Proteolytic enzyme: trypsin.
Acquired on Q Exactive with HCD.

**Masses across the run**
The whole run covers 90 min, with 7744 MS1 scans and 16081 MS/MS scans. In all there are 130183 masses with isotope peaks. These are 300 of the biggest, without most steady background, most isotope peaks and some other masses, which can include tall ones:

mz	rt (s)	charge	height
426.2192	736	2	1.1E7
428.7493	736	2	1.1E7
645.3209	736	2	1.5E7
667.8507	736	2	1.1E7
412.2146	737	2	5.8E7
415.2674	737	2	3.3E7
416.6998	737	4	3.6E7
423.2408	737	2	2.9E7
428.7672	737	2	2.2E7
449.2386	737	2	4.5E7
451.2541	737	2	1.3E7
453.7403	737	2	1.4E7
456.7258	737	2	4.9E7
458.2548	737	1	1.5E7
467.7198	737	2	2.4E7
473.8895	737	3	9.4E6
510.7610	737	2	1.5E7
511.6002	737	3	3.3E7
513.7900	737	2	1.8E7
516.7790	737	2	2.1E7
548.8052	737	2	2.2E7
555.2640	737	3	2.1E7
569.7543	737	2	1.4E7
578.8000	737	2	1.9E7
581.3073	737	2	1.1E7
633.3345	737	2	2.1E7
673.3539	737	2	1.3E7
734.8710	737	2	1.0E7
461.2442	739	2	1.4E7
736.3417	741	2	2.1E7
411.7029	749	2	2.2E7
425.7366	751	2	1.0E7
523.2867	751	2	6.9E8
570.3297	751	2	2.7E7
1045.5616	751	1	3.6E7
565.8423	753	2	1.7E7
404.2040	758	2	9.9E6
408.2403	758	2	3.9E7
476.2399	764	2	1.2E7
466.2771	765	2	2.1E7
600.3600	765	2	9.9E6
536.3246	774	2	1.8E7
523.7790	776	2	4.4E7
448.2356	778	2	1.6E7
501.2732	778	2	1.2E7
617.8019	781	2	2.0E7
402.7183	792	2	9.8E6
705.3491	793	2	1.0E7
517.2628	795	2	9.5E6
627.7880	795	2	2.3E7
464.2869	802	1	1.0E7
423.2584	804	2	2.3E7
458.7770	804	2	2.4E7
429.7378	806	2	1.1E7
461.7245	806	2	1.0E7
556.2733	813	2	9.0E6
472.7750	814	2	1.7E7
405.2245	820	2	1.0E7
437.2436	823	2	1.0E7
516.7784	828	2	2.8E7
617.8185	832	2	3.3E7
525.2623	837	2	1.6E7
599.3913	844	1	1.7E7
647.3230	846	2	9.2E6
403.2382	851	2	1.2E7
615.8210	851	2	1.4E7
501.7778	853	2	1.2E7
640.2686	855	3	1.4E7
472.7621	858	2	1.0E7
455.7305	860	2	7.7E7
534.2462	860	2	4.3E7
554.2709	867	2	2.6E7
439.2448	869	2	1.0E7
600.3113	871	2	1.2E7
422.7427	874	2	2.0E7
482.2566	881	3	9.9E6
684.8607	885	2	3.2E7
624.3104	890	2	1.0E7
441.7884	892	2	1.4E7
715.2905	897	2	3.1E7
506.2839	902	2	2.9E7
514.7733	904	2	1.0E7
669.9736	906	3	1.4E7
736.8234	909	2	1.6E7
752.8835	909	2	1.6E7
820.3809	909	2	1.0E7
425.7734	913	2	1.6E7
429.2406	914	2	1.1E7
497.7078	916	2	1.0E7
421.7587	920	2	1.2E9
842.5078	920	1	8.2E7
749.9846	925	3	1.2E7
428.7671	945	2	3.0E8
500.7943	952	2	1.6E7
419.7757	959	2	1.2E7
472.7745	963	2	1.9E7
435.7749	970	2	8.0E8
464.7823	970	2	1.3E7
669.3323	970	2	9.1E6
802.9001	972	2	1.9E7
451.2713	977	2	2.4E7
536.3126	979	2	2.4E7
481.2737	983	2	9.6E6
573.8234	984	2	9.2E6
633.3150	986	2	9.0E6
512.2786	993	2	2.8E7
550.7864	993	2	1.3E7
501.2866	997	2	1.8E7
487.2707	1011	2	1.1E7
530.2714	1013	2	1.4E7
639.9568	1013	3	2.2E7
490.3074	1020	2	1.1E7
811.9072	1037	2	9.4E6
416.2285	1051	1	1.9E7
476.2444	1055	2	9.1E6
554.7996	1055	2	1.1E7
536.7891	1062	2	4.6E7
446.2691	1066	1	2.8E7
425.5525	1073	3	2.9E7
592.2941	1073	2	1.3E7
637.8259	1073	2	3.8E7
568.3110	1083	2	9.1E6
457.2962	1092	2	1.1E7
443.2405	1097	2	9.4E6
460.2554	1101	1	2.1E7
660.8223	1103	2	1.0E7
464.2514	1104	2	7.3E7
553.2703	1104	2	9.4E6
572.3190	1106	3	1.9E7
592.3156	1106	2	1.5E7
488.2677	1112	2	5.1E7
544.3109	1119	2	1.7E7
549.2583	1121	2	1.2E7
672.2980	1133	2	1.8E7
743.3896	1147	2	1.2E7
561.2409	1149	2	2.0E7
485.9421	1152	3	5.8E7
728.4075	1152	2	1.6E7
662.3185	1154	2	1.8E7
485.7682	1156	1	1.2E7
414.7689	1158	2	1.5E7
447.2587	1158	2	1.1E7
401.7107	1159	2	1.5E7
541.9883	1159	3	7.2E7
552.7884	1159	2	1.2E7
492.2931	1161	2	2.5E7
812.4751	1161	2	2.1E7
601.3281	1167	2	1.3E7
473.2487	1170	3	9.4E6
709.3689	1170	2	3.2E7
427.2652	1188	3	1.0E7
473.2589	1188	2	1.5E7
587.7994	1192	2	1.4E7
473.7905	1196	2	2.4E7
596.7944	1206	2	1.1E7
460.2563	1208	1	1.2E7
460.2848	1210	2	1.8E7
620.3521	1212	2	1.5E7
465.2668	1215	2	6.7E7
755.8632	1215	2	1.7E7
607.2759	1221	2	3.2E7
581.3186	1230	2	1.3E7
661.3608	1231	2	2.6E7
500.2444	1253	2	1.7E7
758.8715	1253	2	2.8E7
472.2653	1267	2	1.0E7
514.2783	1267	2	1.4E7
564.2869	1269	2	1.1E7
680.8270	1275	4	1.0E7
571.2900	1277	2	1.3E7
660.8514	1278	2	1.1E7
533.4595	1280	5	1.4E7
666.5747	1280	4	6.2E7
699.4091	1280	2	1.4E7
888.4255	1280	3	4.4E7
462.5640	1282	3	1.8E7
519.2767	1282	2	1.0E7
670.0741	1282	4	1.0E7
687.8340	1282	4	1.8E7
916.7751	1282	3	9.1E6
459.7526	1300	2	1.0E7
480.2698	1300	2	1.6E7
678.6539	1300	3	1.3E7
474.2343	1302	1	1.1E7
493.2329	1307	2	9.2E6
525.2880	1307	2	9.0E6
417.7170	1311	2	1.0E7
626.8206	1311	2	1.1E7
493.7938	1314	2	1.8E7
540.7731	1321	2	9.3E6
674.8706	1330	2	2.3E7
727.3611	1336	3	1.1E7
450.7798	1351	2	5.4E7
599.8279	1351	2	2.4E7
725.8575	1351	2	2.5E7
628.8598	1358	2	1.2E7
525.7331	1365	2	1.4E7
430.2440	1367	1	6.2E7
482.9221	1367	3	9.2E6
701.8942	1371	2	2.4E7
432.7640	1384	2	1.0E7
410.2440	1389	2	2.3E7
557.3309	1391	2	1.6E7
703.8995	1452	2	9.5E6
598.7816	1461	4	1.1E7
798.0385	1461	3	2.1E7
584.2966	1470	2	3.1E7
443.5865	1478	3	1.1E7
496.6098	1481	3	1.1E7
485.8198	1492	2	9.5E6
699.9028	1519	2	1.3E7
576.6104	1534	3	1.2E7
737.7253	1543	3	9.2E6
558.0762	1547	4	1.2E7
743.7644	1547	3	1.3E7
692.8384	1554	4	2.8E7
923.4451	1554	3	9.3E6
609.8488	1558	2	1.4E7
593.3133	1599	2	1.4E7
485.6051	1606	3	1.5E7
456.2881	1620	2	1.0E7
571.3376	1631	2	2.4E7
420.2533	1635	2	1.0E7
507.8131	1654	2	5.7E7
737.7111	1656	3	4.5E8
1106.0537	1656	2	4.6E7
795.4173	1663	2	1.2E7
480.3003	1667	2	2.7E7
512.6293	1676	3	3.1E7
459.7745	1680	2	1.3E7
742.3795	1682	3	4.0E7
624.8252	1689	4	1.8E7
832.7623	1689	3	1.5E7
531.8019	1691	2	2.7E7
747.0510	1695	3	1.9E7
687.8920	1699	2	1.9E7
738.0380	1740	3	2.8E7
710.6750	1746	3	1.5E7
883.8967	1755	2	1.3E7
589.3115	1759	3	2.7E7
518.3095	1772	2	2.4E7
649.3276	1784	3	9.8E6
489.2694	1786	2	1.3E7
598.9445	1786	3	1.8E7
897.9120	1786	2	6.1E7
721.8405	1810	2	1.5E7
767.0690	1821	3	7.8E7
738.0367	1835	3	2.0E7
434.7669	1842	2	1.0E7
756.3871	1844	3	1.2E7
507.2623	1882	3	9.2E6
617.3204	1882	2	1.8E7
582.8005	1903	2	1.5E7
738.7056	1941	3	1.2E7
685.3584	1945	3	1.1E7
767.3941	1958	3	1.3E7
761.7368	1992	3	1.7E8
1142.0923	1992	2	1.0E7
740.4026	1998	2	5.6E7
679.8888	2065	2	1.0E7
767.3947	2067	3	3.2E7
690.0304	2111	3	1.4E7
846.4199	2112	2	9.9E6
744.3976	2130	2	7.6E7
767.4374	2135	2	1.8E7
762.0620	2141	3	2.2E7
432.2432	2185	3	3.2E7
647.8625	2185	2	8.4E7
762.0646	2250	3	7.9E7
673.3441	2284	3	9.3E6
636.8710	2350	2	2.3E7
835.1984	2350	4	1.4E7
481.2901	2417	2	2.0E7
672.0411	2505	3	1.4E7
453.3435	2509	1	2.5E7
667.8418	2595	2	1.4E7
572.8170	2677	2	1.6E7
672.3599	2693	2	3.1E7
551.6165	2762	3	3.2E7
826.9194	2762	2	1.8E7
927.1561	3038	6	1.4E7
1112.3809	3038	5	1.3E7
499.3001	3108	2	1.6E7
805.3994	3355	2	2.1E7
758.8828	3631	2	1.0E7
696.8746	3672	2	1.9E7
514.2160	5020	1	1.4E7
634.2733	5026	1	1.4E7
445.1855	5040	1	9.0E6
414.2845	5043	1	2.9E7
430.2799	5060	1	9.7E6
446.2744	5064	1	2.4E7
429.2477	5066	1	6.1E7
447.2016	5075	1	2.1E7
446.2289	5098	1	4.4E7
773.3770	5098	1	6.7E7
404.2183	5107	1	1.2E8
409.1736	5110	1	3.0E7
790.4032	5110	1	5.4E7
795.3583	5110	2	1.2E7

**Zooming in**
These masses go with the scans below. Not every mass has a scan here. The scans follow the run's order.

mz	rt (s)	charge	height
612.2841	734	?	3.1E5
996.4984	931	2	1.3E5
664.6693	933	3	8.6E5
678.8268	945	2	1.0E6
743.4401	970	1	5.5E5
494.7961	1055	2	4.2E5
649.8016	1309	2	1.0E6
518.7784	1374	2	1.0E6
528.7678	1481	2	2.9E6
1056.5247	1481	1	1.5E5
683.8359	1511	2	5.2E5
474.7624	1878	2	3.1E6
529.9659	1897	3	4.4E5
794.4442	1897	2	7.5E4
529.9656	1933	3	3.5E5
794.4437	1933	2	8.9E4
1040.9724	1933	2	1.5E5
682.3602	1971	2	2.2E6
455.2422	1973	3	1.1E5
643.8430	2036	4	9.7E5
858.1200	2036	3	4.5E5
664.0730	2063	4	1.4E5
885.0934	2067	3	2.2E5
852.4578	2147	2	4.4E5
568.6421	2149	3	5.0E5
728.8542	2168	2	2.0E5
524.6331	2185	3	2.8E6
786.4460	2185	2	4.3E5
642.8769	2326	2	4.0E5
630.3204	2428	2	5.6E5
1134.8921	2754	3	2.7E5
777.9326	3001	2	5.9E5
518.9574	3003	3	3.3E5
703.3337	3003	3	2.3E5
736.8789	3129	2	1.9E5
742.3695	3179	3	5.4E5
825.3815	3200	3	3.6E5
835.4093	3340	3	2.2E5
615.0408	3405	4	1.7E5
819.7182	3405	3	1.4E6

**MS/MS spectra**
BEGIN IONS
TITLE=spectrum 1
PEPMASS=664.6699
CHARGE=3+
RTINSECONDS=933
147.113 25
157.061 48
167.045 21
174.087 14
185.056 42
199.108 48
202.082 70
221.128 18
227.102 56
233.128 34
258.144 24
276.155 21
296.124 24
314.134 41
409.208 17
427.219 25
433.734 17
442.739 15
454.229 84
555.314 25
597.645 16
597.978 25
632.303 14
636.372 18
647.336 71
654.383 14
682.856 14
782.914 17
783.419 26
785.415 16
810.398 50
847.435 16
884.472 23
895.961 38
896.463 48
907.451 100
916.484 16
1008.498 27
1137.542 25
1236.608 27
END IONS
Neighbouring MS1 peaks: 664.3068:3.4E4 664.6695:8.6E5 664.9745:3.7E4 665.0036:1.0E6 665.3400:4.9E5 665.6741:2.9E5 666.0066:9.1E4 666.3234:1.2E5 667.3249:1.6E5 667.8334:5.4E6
Peptide call: SNPESLKVETPYGTNVEK
Match confidence: 99%
Runners-up: -
Matched peaks:
y1: 147.113
a2: 174.087
b2-NH3: 185.056
internal TP: 199.108
b2: 202.082
internal PE: 227.102
y2-H2O: 258.144
y2: 276.155
internal PES-H2O: 296.124
internal PES: 314.134
internal PESL: 427.219
y8²⁺: 454.229
internal PESLK: 555.314
y16³⁺: 597.645
y16³⁺ 13C: 597.978
internal PYGTNV: 632.303
y6: 647.336
internal PESLKV: 654.383
y12²⁺: 682.856
y14²⁺: 782.914
y14²⁺ 13C: 783.419
y7: 810.398
y15²⁺: 847.435
y16²⁺: 895.961
y16²⁺ 13C: 896.463
y8: 907.451
y9: 1008.498
y10: 1137.542
y11: 1236.608

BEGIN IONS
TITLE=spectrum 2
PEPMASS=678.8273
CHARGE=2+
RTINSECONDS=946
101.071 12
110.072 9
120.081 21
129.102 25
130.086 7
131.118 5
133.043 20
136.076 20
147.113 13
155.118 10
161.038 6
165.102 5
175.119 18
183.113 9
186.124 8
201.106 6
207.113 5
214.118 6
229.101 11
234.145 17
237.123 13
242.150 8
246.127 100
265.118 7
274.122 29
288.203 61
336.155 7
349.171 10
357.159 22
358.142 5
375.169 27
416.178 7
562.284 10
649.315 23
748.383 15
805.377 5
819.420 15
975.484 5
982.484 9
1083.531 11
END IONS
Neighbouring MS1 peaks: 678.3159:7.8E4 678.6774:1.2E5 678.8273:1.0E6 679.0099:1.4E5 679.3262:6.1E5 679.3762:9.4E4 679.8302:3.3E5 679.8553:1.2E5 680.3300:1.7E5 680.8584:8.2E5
Peptide call: C[+57.0215]LTYAVSGGVDSK
Match confidence: 99%
Runners-up: -
Matched peaks:
y1-H2O: 129.102
y1-NH3: 130.086
a1: 133.043
immonium Y: 136.076
y1: 147.113
internal GGV: 214.118
y2: 234.145
internal TY-CO: 237.123
a2: 246.127
internal TY: 265.118
b2: 274.122
internal TYA: 336.155
y3: 349.171
b3-H2O: 357.159
b3: 375.169
y6: 562.284
y7: 649.315
y8: 748.383
y9: 819.420
y10: 982.484
y11: 1083.531

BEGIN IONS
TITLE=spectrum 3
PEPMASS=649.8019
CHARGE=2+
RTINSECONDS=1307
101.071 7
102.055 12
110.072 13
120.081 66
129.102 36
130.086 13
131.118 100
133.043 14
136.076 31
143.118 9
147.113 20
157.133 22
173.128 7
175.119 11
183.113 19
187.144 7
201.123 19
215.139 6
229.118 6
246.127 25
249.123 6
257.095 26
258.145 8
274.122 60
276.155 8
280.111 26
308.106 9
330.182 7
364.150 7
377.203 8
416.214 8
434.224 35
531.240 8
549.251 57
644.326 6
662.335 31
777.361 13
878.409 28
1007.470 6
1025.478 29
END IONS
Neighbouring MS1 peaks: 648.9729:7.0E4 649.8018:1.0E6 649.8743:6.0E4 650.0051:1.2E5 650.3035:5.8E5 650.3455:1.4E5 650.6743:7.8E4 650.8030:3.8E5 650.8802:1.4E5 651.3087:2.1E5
Peptide call: LC[+57.0215]FTDIN[+0.9840]GTEK
Match confidence: 99%
Runners-up: -
Matched peaks:
immonium E: 102.055
immonium F: 120.081
y1-H2O: 129.102
y1-NH3: 130.086
immonium C(cam): 133.043
y1: 147.113
internal DI-CO: 201.123
internal DI: 229.118
a2: 246.127
internal FT: 249.123
y2-H2O: 258.145
b2: 274.122
y2: 276.155
internal C[+57.0215]F-CO: 280.111
internal C[+57.0215]F: 308.106
internal FTD: 364.150
y3: 377.203
y4-H2O: 416.214
y4: 434.224
y5-H2O: 531.240
y5: 549.251
y6-H2O: 644.326
y6: 662.335
y7: 777.361
y8: 878.409
y9-H2O: 1007.470
y9: 1025.478

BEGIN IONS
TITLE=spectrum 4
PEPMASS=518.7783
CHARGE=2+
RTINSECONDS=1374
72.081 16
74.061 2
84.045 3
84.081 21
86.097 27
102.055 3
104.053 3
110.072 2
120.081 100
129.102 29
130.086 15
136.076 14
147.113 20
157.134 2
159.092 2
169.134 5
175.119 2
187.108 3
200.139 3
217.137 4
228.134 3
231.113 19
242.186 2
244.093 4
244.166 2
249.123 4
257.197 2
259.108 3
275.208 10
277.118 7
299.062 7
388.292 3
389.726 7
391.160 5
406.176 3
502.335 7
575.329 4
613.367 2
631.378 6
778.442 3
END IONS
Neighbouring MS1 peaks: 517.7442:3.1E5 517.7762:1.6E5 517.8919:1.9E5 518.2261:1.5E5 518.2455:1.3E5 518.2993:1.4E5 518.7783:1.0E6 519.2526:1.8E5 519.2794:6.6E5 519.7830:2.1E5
Peptide call: [-17.0265]-QFFENIKK
Match confidence: 99%
Runners-up: -
Matched peaks:
a1: 84.045
immonium K-NH3: 84.081
immonium L/I: 86.097
immonium E: 102.055
immonium F: 120.081
y1-H2O: 129.102
y1-NH3: 130.086
y1: 147.113
internal NI-CO: 200.139
internal NI: 228.134
a2: 231.113
internal IK: 242.186
internal EN: 244.093
internal FE-CO: 249.123
y2-H2O: 257.197
b2: 259.108
y2: 275.208
internal FE: 277.118
y3: 388.292
y6²⁺: 389.726
internal FEN: 391.160
b3: 406.176
y4: 502.335
y5-H2O: 613.367
y5: 631.378
y6: 778.442

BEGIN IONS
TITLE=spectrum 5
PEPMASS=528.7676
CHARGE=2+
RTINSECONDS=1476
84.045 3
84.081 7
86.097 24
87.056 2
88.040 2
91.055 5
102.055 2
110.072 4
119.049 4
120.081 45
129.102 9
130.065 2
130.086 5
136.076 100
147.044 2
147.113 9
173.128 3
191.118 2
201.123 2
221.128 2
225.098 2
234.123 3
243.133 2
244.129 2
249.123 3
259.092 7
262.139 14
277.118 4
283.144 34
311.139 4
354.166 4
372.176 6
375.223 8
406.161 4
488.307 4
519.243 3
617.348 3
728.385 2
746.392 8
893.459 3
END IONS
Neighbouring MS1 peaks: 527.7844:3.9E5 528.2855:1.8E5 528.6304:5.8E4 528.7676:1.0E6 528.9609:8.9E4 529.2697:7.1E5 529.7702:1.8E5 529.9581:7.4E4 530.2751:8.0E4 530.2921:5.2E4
Peptide call: YFEELIDK
Match confidence: 99%
Runners-up: -
Matched peaks:
immonium E-H2O: 84.045
immonium K-NH3: 84.081
immonium L/I: 86.097
immonium D: 88.040
immonium E: 102.055
immonium F: 120.081
y1-H2O: 129.102
y1-NH3: 130.086
immonium Y: 136.076
y1: 147.113
internal EL: 243.133
y2-H2O: 244.129
internal FE-CO: 249.123
internal EE: 259.092
y2: 262.139
internal FE: 277.118
a2: 283.144
b2: 311.139
internal EEL-H2O: 354.166
internal EEL: 372.176
y3: 375.223
internal FEE: 406.161
y4: 488.307
internal FEEL: 519.243
y5: 617.348
y6-H2O: 728.385
y6: 746.392
y7: 893.459

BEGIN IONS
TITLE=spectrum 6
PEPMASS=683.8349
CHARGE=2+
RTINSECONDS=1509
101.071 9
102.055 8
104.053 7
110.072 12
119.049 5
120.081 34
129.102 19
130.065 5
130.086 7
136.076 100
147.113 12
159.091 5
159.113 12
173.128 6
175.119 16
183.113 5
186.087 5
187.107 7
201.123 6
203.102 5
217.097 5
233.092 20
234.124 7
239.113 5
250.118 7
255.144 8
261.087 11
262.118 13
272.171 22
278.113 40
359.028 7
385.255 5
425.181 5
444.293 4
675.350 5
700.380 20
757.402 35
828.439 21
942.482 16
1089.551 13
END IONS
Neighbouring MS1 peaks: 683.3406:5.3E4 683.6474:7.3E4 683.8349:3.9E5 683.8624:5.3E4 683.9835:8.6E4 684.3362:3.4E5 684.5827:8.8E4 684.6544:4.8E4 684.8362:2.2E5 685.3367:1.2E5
Peptide call: YNFNAGPSMLPR
Match confidence: 99%
Runners-up: -
Matched peaks:
immonium M: 104.053
immonium F: 120.081
immonium Y: 136.076
y1: 175.119
internal NA: 186.087
internal NF-CO: 234.124
a2: 250.118
y2-NH3: 255.144
b2-NH3: 261.087
internal NF: 262.118
y2: 272.171
b2: 278.113
y3: 385.255
b3: 425.181
y6: 700.380
y7: 757.402
y8: 828.439
y9: 942.482
y10: 1089.551

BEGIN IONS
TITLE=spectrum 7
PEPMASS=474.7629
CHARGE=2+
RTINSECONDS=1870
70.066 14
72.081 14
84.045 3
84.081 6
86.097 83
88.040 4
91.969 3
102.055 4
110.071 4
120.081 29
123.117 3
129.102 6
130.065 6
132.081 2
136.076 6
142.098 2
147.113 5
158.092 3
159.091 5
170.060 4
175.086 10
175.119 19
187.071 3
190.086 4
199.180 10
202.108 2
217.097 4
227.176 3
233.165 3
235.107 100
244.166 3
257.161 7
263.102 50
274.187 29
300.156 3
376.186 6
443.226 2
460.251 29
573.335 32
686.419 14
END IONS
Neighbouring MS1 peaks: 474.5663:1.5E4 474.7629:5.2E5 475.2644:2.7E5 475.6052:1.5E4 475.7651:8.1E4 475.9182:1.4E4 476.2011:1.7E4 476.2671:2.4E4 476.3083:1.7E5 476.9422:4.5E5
Peptide call: DFLLGEVR
Match confidence: 99%
Runners-up: -
Matched peaks:
immonium V: 72.081
immonium E-H2O: 84.045
immonium L/I: 86.097
a1: 88.040
immonium E: 102.055
immonium F: 120.081
y1-NH3: 158.092
y1: 175.119
internal GE: 187.071
internal LL-CO: 199.180
internal LL: 227.176
a2: 235.107
y2-NH3: 257.161
b2: 263.102
y2: 274.187
internal LGE: 300.156
b3: 376.186
y4-NH3: 443.226
y4: 460.251
y5: 573.335
y6: 686.419

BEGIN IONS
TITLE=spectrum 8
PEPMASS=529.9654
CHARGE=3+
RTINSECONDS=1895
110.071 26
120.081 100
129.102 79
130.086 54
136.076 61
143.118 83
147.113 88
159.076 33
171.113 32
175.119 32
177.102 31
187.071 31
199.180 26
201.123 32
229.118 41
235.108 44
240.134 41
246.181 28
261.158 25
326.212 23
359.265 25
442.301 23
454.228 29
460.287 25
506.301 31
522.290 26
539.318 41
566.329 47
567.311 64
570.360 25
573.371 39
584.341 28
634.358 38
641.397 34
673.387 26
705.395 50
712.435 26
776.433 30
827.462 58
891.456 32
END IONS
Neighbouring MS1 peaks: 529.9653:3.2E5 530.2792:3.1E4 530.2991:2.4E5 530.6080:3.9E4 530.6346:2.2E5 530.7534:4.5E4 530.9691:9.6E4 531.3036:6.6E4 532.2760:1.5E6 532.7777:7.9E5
Peptide call: QKVDLLDAAQM[+15.9949]LVK
Match confidence: 99%
Runners-up: -
Matched peaks:
b2-H2O²⁺: 120.081
y1-H2O: 129.102
y1-NH3: 130.086
y1: 147.113
internal DA-CO: 159.076
internal DA: 187.071
internal DL-CO: 201.123
internal DL: 229.118
b2-NH3: 240.134
y2: 246.181
y3: 359.265
y4-CH4SO: 442.301
b4-NH3: 454.228
y4: 506.301
b5-H2O: 566.329
b5-NH3: 567.311
y5-CH4SO: 570.360
b5: 584.341
y5: 634.358
y6-CH4SO: 641.397
y6: 705.395
y7-CH4SO: 712.435
y7: 776.433
y8-CH4SO: 827.462
y8: 891.456

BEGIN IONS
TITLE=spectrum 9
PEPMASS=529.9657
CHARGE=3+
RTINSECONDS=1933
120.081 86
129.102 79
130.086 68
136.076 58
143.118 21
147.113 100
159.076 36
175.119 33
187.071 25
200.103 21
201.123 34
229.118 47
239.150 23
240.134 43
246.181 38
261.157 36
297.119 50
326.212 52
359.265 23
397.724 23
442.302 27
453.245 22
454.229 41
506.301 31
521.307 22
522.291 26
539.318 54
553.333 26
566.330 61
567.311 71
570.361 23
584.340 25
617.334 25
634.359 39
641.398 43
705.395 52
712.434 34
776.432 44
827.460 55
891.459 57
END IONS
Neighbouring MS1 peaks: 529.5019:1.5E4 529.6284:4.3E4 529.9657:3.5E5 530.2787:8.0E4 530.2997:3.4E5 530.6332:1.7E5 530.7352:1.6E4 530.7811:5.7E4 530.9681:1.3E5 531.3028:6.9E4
Same precursor as scan 8. Shared peaks include scan 8's y1, y2, y3, y4, y5, y6, y7 and y8.
Peptide call: QKVDLLDAAQM[+15.9949]LVK
Match confidence: 99%
Runners-up: -
Matched peaks:
b2-H2O²⁺: 120.081
y1-H2O: 129.102
y1-NH3: 130.086
y1: 147.113
internal DA-CO: 159.076
internal DA: 187.071
internal AQ: 200.103
internal DL-CO: 201.123
internal DL: 229.118
b2-H2O: 239.150
b2-NH3: 240.134
y2: 246.181
y3: 359.265
b7-H2O²⁺: 397.724
y4-CH4SO: 442.302
b4-H2O: 453.245
b4-NH3: 454.229
y4: 506.301
b5-H2O: 566.330
b5-NH3: 567.311
y5-CH4SO: 570.361
b5: 584.340
y5-NH3: 617.334
y5: 634.359
y6-CH4SO: 641.398
y6: 705.395
y7-CH4SO: 712.434
y7: 776.432
y8-CH4SO: 827.460
y8: 891.459

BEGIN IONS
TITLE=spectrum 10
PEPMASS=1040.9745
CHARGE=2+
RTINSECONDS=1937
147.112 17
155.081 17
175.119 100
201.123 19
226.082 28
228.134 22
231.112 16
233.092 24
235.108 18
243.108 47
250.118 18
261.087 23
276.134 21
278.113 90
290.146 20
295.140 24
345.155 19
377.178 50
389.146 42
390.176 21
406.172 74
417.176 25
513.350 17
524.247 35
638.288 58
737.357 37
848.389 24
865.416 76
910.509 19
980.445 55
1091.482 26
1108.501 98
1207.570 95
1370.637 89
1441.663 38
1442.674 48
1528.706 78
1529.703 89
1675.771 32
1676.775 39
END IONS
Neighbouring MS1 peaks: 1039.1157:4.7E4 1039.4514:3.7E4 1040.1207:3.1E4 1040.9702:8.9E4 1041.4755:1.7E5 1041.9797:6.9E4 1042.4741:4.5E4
Peptide call: YNQFSAYVQDQVNFSDR
Match confidence: 99%
Runners-up: -
Matched peaks:
y1: 175.119
internal VQ: 228.134
internal FS: 235.108
internal NQ: 243.108
a2: 250.118
b2-NH3: 261.087
internal QF: 276.134
b2: 278.113
y2: 290.146
y3: 377.178
b3-NH3: 389.146
internal NQF: 390.176
b3: 406.172
y4: 524.247
y5: 638.288
y6: 737.357
y7-NH3: 848.389
y7: 865.416
y8: 980.445
y9-NH3: 1091.482
y9: 1108.501
y10: 1207.570
y11: 1370.637
y12: 1441.663
y12 13C: 1442.674
y13: 1528.706
y13 13C: 1529.703
y14: 1675.771
y14 13C: 1676.775

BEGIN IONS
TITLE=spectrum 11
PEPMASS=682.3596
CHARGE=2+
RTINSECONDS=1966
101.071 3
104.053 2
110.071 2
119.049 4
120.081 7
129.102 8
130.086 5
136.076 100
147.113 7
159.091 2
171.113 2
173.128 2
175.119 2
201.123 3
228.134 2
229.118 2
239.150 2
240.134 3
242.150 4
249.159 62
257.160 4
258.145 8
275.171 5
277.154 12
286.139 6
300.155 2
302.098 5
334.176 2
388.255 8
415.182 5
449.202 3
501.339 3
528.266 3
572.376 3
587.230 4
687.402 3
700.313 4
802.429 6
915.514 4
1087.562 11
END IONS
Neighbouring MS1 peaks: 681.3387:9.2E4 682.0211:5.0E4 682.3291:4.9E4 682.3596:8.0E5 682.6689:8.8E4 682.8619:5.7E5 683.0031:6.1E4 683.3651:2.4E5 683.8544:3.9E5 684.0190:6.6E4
Peptide call: YLGDIDDALLQK
Match confidence: 99%
Runners-up: -
Matched peaks:
immonium Q: 101.071
y1-H2O: 129.102
y1-NH3: 130.086
immonium Y: 136.076
y1: 147.113
internal LG: 171.113
internal DI-CO: 201.123
internal DI: 229.118
internal LQ: 242.150
a2: 249.159
y2-H2O: 257.160
y2-NH3: 258.145
y2: 275.171
b2: 277.154
internal LGD: 286.139
internal DAL: 300.155
internal DDA: 302.098
b3: 334.176
y3: 388.255
internal IDDA: 415.182
b4: 449.202
y4: 501.339
y5: 572.376
y6: 687.402
y7: 802.429
y8: 915.514
y10: 1087.562

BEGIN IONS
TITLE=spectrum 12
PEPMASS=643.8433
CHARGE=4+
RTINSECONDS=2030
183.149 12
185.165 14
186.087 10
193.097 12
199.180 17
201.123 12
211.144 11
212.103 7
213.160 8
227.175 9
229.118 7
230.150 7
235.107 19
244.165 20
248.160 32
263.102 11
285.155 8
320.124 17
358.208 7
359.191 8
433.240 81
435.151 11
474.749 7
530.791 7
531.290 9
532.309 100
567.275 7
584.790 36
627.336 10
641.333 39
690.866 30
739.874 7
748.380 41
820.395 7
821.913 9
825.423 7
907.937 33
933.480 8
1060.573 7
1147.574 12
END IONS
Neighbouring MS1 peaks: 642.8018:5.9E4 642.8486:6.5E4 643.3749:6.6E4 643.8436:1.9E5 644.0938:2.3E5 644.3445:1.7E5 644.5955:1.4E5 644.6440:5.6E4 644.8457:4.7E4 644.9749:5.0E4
Peptide call: GYKPELHSQQLVDFGDLLVGQTK
Match confidence: 99%
Runners-up: -
Matched peaks:
internal LV-CO: 185.165
internal GQ: 186.087
a2: 193.097
internal LL-CO: 199.180
internal DL-CO: 201.123
internal LV: 213.160
internal LL: 227.175
internal DL: 229.118
y2-H2O: 230.150
internal DF-CO: 235.107
y2: 248.160
internal DF: 263.102
internal VGQ: 285.155
internal DFG: 320.124
y3-H2O: 358.208
y3-NH3: 359.191
y4: 433.240
internal DFGD: 435.151
y10-NH3²⁺: 530.791
y5: 532.309
b10²⁺: 584.790
b11²⁺: 641.333
b12²⁺: 690.866
b13-NH3²⁺: 739.874
b13²⁺: 748.380
b14²⁺: 821.913
b7: 825.423
b16²⁺: 907.937
y10-NH3: 1060.573

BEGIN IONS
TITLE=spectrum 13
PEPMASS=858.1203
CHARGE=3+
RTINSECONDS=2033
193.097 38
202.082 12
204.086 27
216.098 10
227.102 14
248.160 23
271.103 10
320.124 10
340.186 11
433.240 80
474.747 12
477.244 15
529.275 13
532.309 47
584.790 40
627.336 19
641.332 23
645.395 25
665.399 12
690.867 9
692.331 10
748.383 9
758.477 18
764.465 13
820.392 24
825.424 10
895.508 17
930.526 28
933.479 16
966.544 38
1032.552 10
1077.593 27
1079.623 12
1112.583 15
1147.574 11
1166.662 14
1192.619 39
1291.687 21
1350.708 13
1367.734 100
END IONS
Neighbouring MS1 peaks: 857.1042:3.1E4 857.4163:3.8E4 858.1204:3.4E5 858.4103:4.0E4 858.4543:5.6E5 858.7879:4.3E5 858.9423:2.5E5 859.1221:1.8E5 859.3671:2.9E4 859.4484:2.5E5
Same neutral mass as scan 12, at another charge and at about the same time. Recurring here: scan 12's b7, b10²⁺, b11²⁺, b12²⁺, b13²⁺, y2, y4 and y5.
Peptide call: GYKPELHSQQLVDFGDLLVGQTK
Match confidence: 99%
Runners-up: -
Matched peaks:
a2: 193.097
internal SQ: 216.098
internal PE: 227.102
y2: 248.160
internal DFG: 320.124
internal PEL: 340.186
y4: 433.240
internal PELH: 477.244
y5: 532.309
b10²⁺: 584.790
b11²⁺: 641.332
y6: 645.395
b12²⁺: 690.867
internal PELHSQ: 692.331
b13²⁺: 748.383
y7: 758.477
b7: 825.424
y9: 930.526
y10: 1077.593
y20²⁺: 1112.583
y11: 1192.619
y12: 1291.687

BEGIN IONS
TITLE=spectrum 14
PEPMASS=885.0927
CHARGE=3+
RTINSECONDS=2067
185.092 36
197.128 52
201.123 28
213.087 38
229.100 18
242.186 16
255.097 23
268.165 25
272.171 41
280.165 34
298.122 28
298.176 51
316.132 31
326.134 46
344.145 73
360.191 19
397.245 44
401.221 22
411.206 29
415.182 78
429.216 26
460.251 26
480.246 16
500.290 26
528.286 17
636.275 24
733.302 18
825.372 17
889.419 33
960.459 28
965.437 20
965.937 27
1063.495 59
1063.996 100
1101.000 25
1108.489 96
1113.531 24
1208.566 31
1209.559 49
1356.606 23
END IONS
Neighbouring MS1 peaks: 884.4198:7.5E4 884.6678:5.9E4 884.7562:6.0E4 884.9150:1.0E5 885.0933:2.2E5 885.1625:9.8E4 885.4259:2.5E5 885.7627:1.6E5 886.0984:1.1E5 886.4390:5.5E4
Peptide call: MPSIVPVYEEDGKTFAGPVGSMADR
Match confidence: 90%
Runners-up: -
Matched peaks:
b2: 229.100
internal PSI-H2O: 280.165
b3-H2O: 298.122
internal PSI: 298.176
b3: 316.132
internal PVY: 360.191
internal PSIV: 397.245
a4: 401.221
b4-H2O: 411.206
b4: 429.216
a5: 500.290
b5: 528.286
y6: 636.275
internal PVYEED: 733.302
y9: 889.419
y10: 960.459
y18²⁺: 965.437
y18²⁺ 13C: 965.937
y20²⁺: 1063.495
y20²⁺ 13C: 1063.996
y12: 1208.566

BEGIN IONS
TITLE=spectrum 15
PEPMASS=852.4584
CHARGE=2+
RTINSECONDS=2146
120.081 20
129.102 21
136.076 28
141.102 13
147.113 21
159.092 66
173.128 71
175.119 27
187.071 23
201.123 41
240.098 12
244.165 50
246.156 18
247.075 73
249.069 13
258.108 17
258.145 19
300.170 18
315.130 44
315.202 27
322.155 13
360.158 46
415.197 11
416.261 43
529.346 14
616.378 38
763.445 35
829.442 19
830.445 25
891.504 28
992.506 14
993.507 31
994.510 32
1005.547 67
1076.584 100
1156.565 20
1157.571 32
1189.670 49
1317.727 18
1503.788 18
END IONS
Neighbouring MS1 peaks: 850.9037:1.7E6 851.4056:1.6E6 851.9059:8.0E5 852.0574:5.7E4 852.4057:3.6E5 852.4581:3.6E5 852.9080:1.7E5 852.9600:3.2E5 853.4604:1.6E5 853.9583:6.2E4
Peptide call: TVGEQLANQFSIGLAR
Match confidence: 99%
Runners-up: -
Matched peaks:
immonium F: 120.081
a2: 173.128
y1: 175.119
internal GE: 187.071
b2: 201.123
internal EQ-H2O: 240.098
y2: 246.156
internal EQ: 258.108
b3: 258.145
internal GEQ: 315.130
y4: 416.261
y5: 529.346
y6: 616.378
y7: 763.445
y8: 891.504
y9: 1005.547
y10: 1076.584
y11: 1189.670
y12: 1317.727
y14: 1503.788

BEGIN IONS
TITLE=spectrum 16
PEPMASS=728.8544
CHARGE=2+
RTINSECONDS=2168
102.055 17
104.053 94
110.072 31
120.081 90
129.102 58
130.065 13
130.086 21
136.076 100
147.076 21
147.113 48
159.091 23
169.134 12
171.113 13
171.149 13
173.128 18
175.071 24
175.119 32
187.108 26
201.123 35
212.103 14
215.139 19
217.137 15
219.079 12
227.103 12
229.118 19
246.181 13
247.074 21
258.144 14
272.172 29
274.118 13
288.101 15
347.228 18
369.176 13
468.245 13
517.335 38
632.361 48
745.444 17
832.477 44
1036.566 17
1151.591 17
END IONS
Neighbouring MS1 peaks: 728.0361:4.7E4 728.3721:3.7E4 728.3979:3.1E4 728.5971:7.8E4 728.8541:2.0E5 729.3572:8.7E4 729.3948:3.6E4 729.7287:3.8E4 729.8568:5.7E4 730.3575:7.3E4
Peptide call: SSMDGFSLN[+0.9840]GLTVK
Match confidence: 99%
Runners-up: -
Matched peaks:
immonium M: 104.053
immonium F: 120.081
y1-H2O: 129.102
y1-NH3: 130.086
a2: 147.076
y1: 147.113
internal GL: 171.113
internal SL-CO: 173.128
b2: 175.071
internal SL: 201.123
internal LT: 215.139
internal SM: 219.079
internal LN[+0.9840]: 229.118
y2: 246.181
internal MD: 247.074
b3-H2O: 288.101
y3: 347.228
y5: 517.335
y6: 632.361
y7: 745.444
y8: 832.477
y10: 1036.566
y11: 1151.591

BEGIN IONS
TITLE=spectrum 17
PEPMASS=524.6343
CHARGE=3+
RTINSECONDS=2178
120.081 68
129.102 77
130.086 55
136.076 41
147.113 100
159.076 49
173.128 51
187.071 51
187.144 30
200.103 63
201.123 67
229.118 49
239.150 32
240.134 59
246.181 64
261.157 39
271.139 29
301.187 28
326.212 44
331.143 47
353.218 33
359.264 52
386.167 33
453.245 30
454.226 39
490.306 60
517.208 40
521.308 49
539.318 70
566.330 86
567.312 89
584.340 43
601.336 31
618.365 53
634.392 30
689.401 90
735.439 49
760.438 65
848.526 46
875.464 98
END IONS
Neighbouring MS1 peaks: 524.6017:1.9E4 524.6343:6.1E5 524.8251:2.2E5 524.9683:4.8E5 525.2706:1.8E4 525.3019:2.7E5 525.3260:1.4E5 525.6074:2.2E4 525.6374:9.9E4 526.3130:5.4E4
Relative to scan 8, the neutral mass is about 15.99 Da lighter. The peaks in common include that scan's b5, y1, y2 and y3. Shifted by that mass: that scan's y4 to 490.306, y5 to 618.365, y6 to 689.401, y7 to 760.438, y8 to 875.464.
Peptide call: QKVDLLDAAQMLVK
Match confidence: 99%
Runners-up: -
Matched peaks:
b2-H2O²⁺: 120.081
y1-H2O: 129.102
y1-NH3: 130.086
y1: 147.113
internal DA-CO: 159.076
internal DA: 187.071
internal AQ: 200.103
internal DL-CO: 201.123
internal DL: 229.118
b2-H2O: 239.150
b2-NH3: 240.134
y2: 246.181
internal AAQ: 271.139
internal AQM: 331.143
y3: 359.264
internal DAAQ: 386.167
b4-H2O: 453.245
b4-NH3: 454.226
y4: 490.306
b5-H2O: 566.330
b5-NH3: 567.312
b5: 584.340
y5-NH3: 601.336
y5: 618.365
y6: 689.401
y7: 760.438
y8: 875.464

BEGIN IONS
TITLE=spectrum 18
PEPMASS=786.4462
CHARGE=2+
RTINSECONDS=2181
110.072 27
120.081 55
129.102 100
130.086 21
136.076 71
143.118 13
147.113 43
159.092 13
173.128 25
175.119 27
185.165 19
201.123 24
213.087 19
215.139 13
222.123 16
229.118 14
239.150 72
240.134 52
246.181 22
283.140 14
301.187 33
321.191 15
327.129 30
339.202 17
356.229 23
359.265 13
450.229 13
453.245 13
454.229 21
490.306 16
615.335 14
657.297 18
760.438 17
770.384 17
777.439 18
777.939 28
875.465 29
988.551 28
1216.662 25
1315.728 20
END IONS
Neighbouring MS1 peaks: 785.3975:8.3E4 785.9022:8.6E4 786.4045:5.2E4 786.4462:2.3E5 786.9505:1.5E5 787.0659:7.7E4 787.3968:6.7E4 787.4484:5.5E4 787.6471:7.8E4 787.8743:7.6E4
The same neutral mass as scan 17, at another charge and at about the same time. Recurring here: that scan's y1, y2, y3, y4, y7 and y8.
Peptide call: QKVDLLDAAQMLVK
Match confidence: 99%
Runners-up: -
Matched peaks:
y1-H2O: 129.102
y1-NH3: 130.086
y1: 147.113
internal DL-CO: 201.123
internal DL: 229.118
b2-H2O: 239.150
b2-NH3: 240.134
y2: 246.181
b3-NH3: 339.202
b3: 356.229
y3: 359.265
b4-H2O: 453.245
b4-NH3: 454.229
y4: 490.306
y7: 760.438
precursor-H2O²⁺: 777.439
precursor-NH3²⁺: 777.939
y8: 875.465
y9: 988.551
y11: 1216.662
y12: 1315.728

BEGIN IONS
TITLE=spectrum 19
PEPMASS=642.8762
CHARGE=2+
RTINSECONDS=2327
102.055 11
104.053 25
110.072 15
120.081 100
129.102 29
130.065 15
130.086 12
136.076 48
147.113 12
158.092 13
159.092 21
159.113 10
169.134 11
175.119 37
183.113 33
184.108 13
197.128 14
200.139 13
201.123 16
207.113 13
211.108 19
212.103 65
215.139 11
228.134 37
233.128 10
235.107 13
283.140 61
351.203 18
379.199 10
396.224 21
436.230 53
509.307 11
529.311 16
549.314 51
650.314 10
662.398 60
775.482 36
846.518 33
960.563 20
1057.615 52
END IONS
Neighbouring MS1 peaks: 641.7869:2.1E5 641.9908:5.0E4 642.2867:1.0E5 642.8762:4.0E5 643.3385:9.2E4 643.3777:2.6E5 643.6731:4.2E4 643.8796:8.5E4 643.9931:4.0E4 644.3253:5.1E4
Peptide call: INPNALLIGFGR
Match confidence: 99%
Runners-up: -
Matched peaks:
immonium F: 120.081
y1-NH3: 158.092
y1: 175.119
internal NP-CO: 184.108
a2: 200.139
b2-NH3: 211.108
internal NP: 212.103
b2: 228.134
internal PNA: 283.140
internal PNAL: 396.224
y4: 436.230
internal PNALL: 509.307
y10²⁺: 529.311
y5: 549.314
y6: 662.398
y7: 775.482
y8: 846.518
y9: 960.563
y10: 1057.615

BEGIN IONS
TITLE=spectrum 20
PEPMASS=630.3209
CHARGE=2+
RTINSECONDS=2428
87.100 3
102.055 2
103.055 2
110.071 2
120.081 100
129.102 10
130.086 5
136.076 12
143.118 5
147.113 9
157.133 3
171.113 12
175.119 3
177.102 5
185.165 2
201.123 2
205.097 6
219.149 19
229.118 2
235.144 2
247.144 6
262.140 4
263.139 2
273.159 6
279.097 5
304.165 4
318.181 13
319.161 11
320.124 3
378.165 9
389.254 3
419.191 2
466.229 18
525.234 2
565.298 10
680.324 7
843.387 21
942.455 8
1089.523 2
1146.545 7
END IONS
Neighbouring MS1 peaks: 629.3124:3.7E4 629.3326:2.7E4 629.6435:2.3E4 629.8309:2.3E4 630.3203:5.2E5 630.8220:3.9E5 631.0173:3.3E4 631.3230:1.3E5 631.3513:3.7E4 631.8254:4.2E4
Peptide call: IGFVYDVFGDK
Match confidence: 99%
Runners-up: -
Matched peaks:
immonium F: 120.081
y1-H2O: 129.102
y1-NH3: 130.086
immonium Y: 136.076
a2: 143.118
y1: 147.113
b2: 171.113
internal GF-CO: 177.102
internal GF: 205.097
internal FV-CO: 219.149
internal VY-CO: 235.144
internal FV: 247.144
y2: 262.140
internal VY: 263.139
internal YD: 279.097
internal GFV: 304.165
b3: 318.181
y3: 319.161
internal FGD: 320.124
internal VYD: 378.165
internal DVFG: 419.191
y4: 466.229
internal FVYD: 525.234
y5: 565.298
y6: 680.324
y7: 843.387
y8: 942.455
y9: 1089.523
y10: 1146.545

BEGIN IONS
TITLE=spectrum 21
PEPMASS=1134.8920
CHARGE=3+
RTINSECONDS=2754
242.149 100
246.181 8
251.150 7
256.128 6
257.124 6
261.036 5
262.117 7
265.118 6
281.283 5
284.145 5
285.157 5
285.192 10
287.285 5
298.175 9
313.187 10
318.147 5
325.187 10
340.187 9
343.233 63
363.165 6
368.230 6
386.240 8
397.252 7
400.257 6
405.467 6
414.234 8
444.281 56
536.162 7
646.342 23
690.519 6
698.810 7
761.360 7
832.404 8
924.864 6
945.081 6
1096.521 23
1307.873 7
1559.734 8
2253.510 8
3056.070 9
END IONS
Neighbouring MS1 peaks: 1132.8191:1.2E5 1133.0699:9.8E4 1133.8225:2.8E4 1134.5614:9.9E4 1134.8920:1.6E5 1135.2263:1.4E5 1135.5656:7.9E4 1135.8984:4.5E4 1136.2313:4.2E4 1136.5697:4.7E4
Peptide call: GIAATTFNLLDNPTHLYTQSFYTADSDTPVK selected as M+1
Match confidence: 80%
Runners-up: GIAATTFN[+0.9840]LLDNPTHLYTQSFYTADSDTPVK, 5%
Matched peaks, assuming the first:
b3: 242.149
y2: 246.181
internal HL: 251.150
internal FN: 262.117
internal YT: 265.118
a4: 285.192
internal TPV: 298.175
b4: 313.187
y3: 343.233
internal TFN: 363.165
a5: 386.240
b5: 414.234
y4: 444.281
y6: 646.342
y7: 761.360
y8: 832.404
y10: 1096.521
y14: 1559.734

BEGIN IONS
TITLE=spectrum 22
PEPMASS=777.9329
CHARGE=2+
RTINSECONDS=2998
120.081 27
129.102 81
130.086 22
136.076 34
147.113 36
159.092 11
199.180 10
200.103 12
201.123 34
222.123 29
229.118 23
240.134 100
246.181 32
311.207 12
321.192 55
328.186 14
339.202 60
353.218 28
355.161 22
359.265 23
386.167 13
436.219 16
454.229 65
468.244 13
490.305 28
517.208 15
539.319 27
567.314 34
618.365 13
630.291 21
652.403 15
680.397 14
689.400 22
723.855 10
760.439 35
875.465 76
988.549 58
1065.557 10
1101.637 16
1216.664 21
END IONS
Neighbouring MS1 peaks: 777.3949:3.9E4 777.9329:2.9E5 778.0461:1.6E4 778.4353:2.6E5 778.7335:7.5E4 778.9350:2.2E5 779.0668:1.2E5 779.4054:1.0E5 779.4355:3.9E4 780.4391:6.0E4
Relative to scan 18, this peptide measures about 17.03 Da lighter. Recurring here: that scan's y1, y2, y3, y4, y7, y8, y9 and y11. Shifted by that mass: that scan's b3 to 339.202.
Peptide call: [-17.0265]-QKVDLLDAAQMLVK
Match confidence: 99%
Runners-up: -
Matched peaks:
y1-H2O: 129.102
y1-NH3: 130.086
y1: 147.113
internal AQ: 200.103
internal DL-CO: 201.123
b2-H2O: 222.123
internal DL: 229.118
b2: 240.134
y2: 246.181
a3: 311.207
b3-H2O: 321.192
internal VDL: 328.186
b3: 339.202
y3: 359.265
internal DAAQ: 386.167
b4-H2O: 436.219
b4: 454.229
y4: 490.305
a5: 539.319
b5: 567.314
y5: 618.365
a6: 652.403
b6: 680.397
y6: 689.400
y7: 760.439
y8: 875.465
y9: 988.549
b10: 1065.557
y10: 1101.637
y11: 1216.664

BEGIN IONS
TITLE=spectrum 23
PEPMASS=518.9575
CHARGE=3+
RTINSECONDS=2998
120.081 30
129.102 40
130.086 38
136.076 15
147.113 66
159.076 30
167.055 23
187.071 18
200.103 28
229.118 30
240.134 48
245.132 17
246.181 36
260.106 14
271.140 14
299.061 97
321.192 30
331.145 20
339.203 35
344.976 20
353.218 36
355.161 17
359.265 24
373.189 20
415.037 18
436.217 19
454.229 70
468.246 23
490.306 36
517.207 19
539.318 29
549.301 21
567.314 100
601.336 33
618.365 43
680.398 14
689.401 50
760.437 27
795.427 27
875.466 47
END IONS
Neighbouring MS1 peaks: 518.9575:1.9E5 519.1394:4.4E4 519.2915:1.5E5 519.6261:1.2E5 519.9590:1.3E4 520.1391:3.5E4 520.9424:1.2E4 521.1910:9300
The same neutral mass as scan 22, at another charge and at about the same time. Shared peaks include scan 22's y1, y2, y3, y4, y5, y6, y7 and y8.
Peptide call: [-17.0265]-QKVDLLDAAQMLVK
Match confidence: 99%
Runners-up: -
Matched peaks:
y1-H2O: 129.102
y1-NH3: 130.086
y1: 147.113
internal DA-CO: 159.076
internal DA: 187.071
internal AQ: 200.103
internal DL: 229.118
b2: 240.134
internal ML: 245.132
y2: 246.181
internal QM: 260.106
internal AAQ: 271.140
b3-H2O: 321.192
internal AQM: 331.145
b3: 339.203
y3: 359.265
internal QML: 373.189
b4-H2O: 436.217
b4: 454.229
y4: 490.306
a5: 539.318
b5-H2O: 549.301
b5: 567.314
y5-NH3: 601.336
y5: 618.365
b6: 680.398
y6: 689.401
y7: 760.437
b7: 795.427
y8: 875.466

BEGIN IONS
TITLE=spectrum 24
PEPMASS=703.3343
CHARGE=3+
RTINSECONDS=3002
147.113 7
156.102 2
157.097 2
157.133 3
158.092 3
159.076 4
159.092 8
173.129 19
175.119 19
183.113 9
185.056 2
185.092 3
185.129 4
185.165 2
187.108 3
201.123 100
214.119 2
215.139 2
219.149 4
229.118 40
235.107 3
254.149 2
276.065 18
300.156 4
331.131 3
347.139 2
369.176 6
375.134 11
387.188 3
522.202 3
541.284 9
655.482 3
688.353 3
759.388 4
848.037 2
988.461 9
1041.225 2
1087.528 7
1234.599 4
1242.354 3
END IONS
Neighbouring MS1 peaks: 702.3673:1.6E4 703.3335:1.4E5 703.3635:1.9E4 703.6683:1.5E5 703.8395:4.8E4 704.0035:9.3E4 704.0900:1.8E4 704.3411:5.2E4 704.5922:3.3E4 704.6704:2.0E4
Peptide call: DLASIC[+57.0215]DVFVNDAFGTAHR
Match confidence: 99%
Runners-up: -
Matched peaks:
internal LA-CO: 157.133
y1-NH3: 158.092
internal AS: 159.076
y1: 175.119
internal LA: 185.129
a2: 201.123
internal VN: 214.119
b2: 229.118
internal C[+57.0215]D: 276.065
b3: 300.156
b4-H2O: 369.176
internal C[+57.0215]DV: 375.134
b4: 387.188
internal C[+57.0215]DVF: 522.202
y5: 541.284
y6: 688.353
y7: 759.388
y9: 988.461
y10: 1087.528

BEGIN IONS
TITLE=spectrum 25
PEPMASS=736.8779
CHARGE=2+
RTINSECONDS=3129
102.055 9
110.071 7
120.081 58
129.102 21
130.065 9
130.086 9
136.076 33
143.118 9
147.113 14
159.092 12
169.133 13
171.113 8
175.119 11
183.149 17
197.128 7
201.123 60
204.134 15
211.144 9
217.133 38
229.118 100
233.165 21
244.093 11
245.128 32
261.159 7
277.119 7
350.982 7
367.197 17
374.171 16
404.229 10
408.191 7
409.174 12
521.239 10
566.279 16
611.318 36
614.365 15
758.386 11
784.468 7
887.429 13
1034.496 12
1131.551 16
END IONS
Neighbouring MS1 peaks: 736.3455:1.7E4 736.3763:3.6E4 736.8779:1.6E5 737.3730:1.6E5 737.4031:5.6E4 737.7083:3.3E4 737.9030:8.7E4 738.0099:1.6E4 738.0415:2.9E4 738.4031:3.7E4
Peptide call: VELPFEFPFYGK
Match confidence: 99%
Runners-up: -
Matched peaks:
immonium E: 102.055
immonium F: 120.081
y1-H2O: 129.102
y1-NH3: 130.086
immonium Y: 136.076
y1: 147.113
internal LP-CO: 183.149
a2: 201.123
y2: 204.134
internal LP: 211.144
internal PF-CO: 217.133
b2: 229.118
internal PF: 245.128
internal FE: 277.119
y3: 367.197
internal PFE: 374.171
internal PFY: 408.191
internal PFEF: 521.239
y9²⁺: 566.279
y5: 611.318
y6: 758.386
y7: 887.429
y8: 1034.496
y9: 1131.551

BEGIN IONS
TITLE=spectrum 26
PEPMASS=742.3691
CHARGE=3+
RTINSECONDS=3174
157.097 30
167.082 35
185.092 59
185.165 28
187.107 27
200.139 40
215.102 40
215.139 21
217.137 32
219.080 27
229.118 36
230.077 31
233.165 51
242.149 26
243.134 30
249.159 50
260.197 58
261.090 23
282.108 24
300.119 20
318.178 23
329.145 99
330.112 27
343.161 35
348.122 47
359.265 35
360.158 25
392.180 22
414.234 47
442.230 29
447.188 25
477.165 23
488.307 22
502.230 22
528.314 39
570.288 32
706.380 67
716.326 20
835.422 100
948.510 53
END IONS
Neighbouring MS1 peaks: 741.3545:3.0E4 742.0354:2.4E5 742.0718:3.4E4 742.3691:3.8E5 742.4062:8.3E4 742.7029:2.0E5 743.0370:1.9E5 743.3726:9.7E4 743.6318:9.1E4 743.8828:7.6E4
Peptide call: VDNIQYLDPSMIESMEVLK selected as M+1
Match confidence: 99%
Runners-up: -
Matched peaks:
a2: 187.107
b2: 215.102
y2: 260.197
internal DPS-H2O: 282.108
internal DPS: 300.119
b3: 329.145
internal ESM-H2O: 330.112
internal DNI: 343.161
internal ESM: 348.122
y3: 359.265
internal MEV: 360.158
internal YLD: 392.180
a4: 414.234
b4: 442.230
internal SMEV: 447.188
internal ESME: 477.165
y4: 488.307
b5: 570.288
y6: 706.380
b6-NH3: 716.326
y7: 835.422
y8: 948.510

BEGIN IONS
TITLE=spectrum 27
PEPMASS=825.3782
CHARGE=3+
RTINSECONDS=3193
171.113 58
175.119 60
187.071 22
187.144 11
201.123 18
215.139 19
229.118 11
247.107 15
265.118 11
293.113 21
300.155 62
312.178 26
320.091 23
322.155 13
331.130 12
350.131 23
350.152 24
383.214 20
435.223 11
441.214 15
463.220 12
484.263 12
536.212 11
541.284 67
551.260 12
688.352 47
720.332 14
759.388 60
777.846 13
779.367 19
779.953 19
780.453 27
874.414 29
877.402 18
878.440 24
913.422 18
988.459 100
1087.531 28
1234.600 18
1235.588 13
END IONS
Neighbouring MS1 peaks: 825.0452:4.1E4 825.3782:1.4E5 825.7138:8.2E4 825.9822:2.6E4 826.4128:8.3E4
Peptide call: LGEYWASLGDM[+15.9949]FVNDAFGTAHR selected as M+1
Match confidence: 80%
Runners-up: -
Matched peaks:
b2: 171.113
y1: 175.119
internal GE: 187.071
internal SL: 201.123
internal EY-CO: 265.118
internal EY: 293.113
b3: 300.155
y2: 312.178
internal GDM[+15.9949]: 320.091
internal YW-CO: 322.155
internal YW: 350.152
y3: 383.214
a4: 435.223
b4: 463.220
y4: 484.263
internal GEYW: 536.212
y5: 541.284
y6: 688.352
b6: 720.332
y7: 759.388
y8: 874.414
y16²⁺: 877.402
y9: 988.459
y10: 1087.531
y11: 1234.600

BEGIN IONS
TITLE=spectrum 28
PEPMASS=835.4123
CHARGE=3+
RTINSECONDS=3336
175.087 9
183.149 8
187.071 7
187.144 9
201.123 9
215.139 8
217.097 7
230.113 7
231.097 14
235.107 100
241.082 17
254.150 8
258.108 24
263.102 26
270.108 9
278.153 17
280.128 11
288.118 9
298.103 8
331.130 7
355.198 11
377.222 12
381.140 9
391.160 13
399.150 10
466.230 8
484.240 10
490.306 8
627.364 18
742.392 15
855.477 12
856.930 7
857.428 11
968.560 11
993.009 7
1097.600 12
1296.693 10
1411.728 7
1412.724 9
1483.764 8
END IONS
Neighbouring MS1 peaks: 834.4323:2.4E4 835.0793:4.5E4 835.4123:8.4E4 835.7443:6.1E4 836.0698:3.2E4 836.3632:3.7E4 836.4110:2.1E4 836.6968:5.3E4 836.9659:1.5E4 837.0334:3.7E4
Peptide call: DFKEGTLTEADAQELIDHLVMK selected as M+1
Match confidence: 60%
Runners-up: DFKEGTLTEADAQ[+0.9840]ELIDHLVMK, 30%
Matched peaks, assuming the first:
internal EG: 187.071
internal TL-CO: 187.144
internal TL: 215.139
internal QE-CO: 230.113
internal TE: 231.097
a2: 235.107
internal QE: 258.108
b2: 263.102
internal EGT-H2O: 270.108
y2: 278.153
b5-H2O²⁺: 280.128
internal EGT: 288.118
y3: 377.222
y4: 490.306
y5: 627.364
y6: 742.392
y7: 855.477
y15²⁺: 856.930
y15²⁺ 13C: 857.428
y8: 968.560
y9: 1097.600
y11: 1296.693
y12: 1411.728
y12 13C: 1412.724

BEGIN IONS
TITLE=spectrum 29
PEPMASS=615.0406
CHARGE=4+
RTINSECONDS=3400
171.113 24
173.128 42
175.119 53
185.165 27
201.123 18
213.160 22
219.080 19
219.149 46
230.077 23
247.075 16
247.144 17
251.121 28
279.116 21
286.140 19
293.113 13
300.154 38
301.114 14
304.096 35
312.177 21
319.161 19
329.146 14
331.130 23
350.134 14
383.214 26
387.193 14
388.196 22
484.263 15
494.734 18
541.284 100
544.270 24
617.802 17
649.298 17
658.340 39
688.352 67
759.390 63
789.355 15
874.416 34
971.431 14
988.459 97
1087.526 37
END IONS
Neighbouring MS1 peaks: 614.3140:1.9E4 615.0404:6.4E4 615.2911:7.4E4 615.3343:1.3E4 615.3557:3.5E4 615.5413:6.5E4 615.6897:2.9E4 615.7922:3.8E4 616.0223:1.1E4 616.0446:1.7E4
Peptide call: LGEYWASLGDMFVNDAFGTAHR
Match confidence: 99%
Runners-up: -
Matched peaks:
b2: 171.113
internal SL-CO: 173.128
y1: 175.119
internal SL: 201.123
internal DM-CO: 219.080
internal FV-CO: 219.149
internal ND: 230.077
internal DM: 247.075
internal FV: 247.144
internal MF-CO: 251.121
internal MF: 279.116
internal LGD: 286.140
internal EY: 293.113
b3: 300.154
internal NDA: 301.114
internal GDM: 304.096
y2: 312.177
internal VND: 329.146
internal GEY: 350.134
y3: 383.214
y4: 484.263
y9²⁺: 494.734
y5: 541.284
y10²⁺: 544.270
y11²⁺: 617.802
b5: 649.298
y6: 688.352
y7: 759.390
b7-H2O: 789.355
y8: 874.416
y9-NH3: 971.431
y9: 988.459
y10: 1087.526

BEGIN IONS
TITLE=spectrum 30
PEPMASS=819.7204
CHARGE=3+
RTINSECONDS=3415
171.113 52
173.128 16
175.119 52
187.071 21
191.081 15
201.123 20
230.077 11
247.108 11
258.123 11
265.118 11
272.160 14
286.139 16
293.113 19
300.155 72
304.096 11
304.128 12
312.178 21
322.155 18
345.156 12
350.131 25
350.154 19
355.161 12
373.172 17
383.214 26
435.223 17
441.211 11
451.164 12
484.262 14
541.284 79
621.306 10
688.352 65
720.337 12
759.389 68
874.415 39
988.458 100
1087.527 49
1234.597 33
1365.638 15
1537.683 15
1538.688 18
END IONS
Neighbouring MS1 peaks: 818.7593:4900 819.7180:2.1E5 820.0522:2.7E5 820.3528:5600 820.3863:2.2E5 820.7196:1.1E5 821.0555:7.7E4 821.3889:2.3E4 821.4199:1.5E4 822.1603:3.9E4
Same neutral mass as scan 29, at another charge and at about the same time. Shared peaks include that scan's y3, y4, y5, y6, y7, y8, y9 and y10.
Peptide call: LGEYWASLGDMFVNDAFGTAHR
Match confidence: 99%
Runners-up: -
Matched peaks:
b2: 171.113
internal SL-CO: 173.128
y1: 175.119
internal GE: 187.071
internal SL: 201.123
internal ND: 230.077
internal WA: 258.123
internal EY-CO: 265.118
a3: 272.160
internal LGD: 286.139
internal EY: 293.113
b3: 300.155
internal GDM: 304.096
y2: 312.178
internal WAS: 345.156
internal GEY: 350.131
internal SLGD: 373.172
y3: 383.214
internal GDMF: 451.164
y4: 484.262
y5: 541.284
y6: 688.352
b6: 720.337
y7: 759.389
y8: 874.415
y9: 988.458
y10: 1087.527
y11: 1234.597
y12: 1365.638
y14: 1537.683
y14 13C: 1538.688

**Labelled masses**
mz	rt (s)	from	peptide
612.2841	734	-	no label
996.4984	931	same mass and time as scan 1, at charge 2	SNPESLKVETPYGTNVEK
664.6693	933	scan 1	SNPESLKVETPYGTNVEK
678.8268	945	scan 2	C[+57.0215]LTYAVSGGVDSK
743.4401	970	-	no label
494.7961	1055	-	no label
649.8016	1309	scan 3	LC[+57.0215]FTDIN[+0.9840]GTEK
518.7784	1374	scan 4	[-17.0265]-QFFENIKK
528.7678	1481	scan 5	YFEELIDK
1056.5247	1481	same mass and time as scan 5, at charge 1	YFEELIDK
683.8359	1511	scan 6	YNFNAGPSMLPR
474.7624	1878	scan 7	DFLLGEVR
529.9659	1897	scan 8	QKVDLLDAAQM[+15.9949]LVK
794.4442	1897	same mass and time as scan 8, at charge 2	QKVDLLDAAQM[+15.9949]LVK
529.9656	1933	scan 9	QKVDLLDAAQM[+15.9949]LVK
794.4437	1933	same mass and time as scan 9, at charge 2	QKVDLLDAAQM[+15.9949]LVK
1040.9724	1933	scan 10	YNQFSAYVQDQVNFSDR
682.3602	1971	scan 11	YLGDIDDALLQK
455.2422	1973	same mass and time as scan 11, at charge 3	YLGDIDDALLQK
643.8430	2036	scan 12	GYKPELHSQQLVDFGDLLVGQTK
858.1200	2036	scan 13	GYKPELHSQQLVDFGDLLVGQTK
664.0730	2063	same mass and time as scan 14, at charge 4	MPSIVPVYEEDGKTFAGPVGSMADR
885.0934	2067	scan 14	MPSIVPVYEEDGKTFAGPVGSMADR
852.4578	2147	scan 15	TVGEQLANQFSIGLAR
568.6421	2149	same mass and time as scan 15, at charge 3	TVGEQLANQFSIGLAR
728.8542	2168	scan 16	SSMDGFSLN[+0.9840]GLTVK
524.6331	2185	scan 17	QKVDLLDAAQMLVK
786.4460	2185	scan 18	QKVDLLDAAQMLVK
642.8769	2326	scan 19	INPNALLIGFGR
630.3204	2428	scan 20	IGFVYDVFGDK
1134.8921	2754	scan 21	GIAATTFNLLDNPTHLYTQSFYTADSDTPVK selected as M+1 (uncertain)
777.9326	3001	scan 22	[-17.0265]-QKVDLLDAAQMLVK
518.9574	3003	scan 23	[-17.0265]-QKVDLLDAAQMLVK
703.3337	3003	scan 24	DLASIC[+57.0215]DVFVNDAFGTAHR
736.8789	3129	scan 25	VELPFEFPFYGK
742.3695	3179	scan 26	VDNIQYLDPSMIESMEVLK selected as M+1
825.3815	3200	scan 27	LGEYWASLGDM[+15.9949]FVNDAFGTAHR selected as M+1 (uncertain)
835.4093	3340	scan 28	DFKEGTLTEADAQELIDHLVMK selected as M+1 (uncertain)
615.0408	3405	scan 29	LGEYWASLGDMFVNDAFGTAHR
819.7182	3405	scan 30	LGEYWASLGDMFVNDAFGTAHR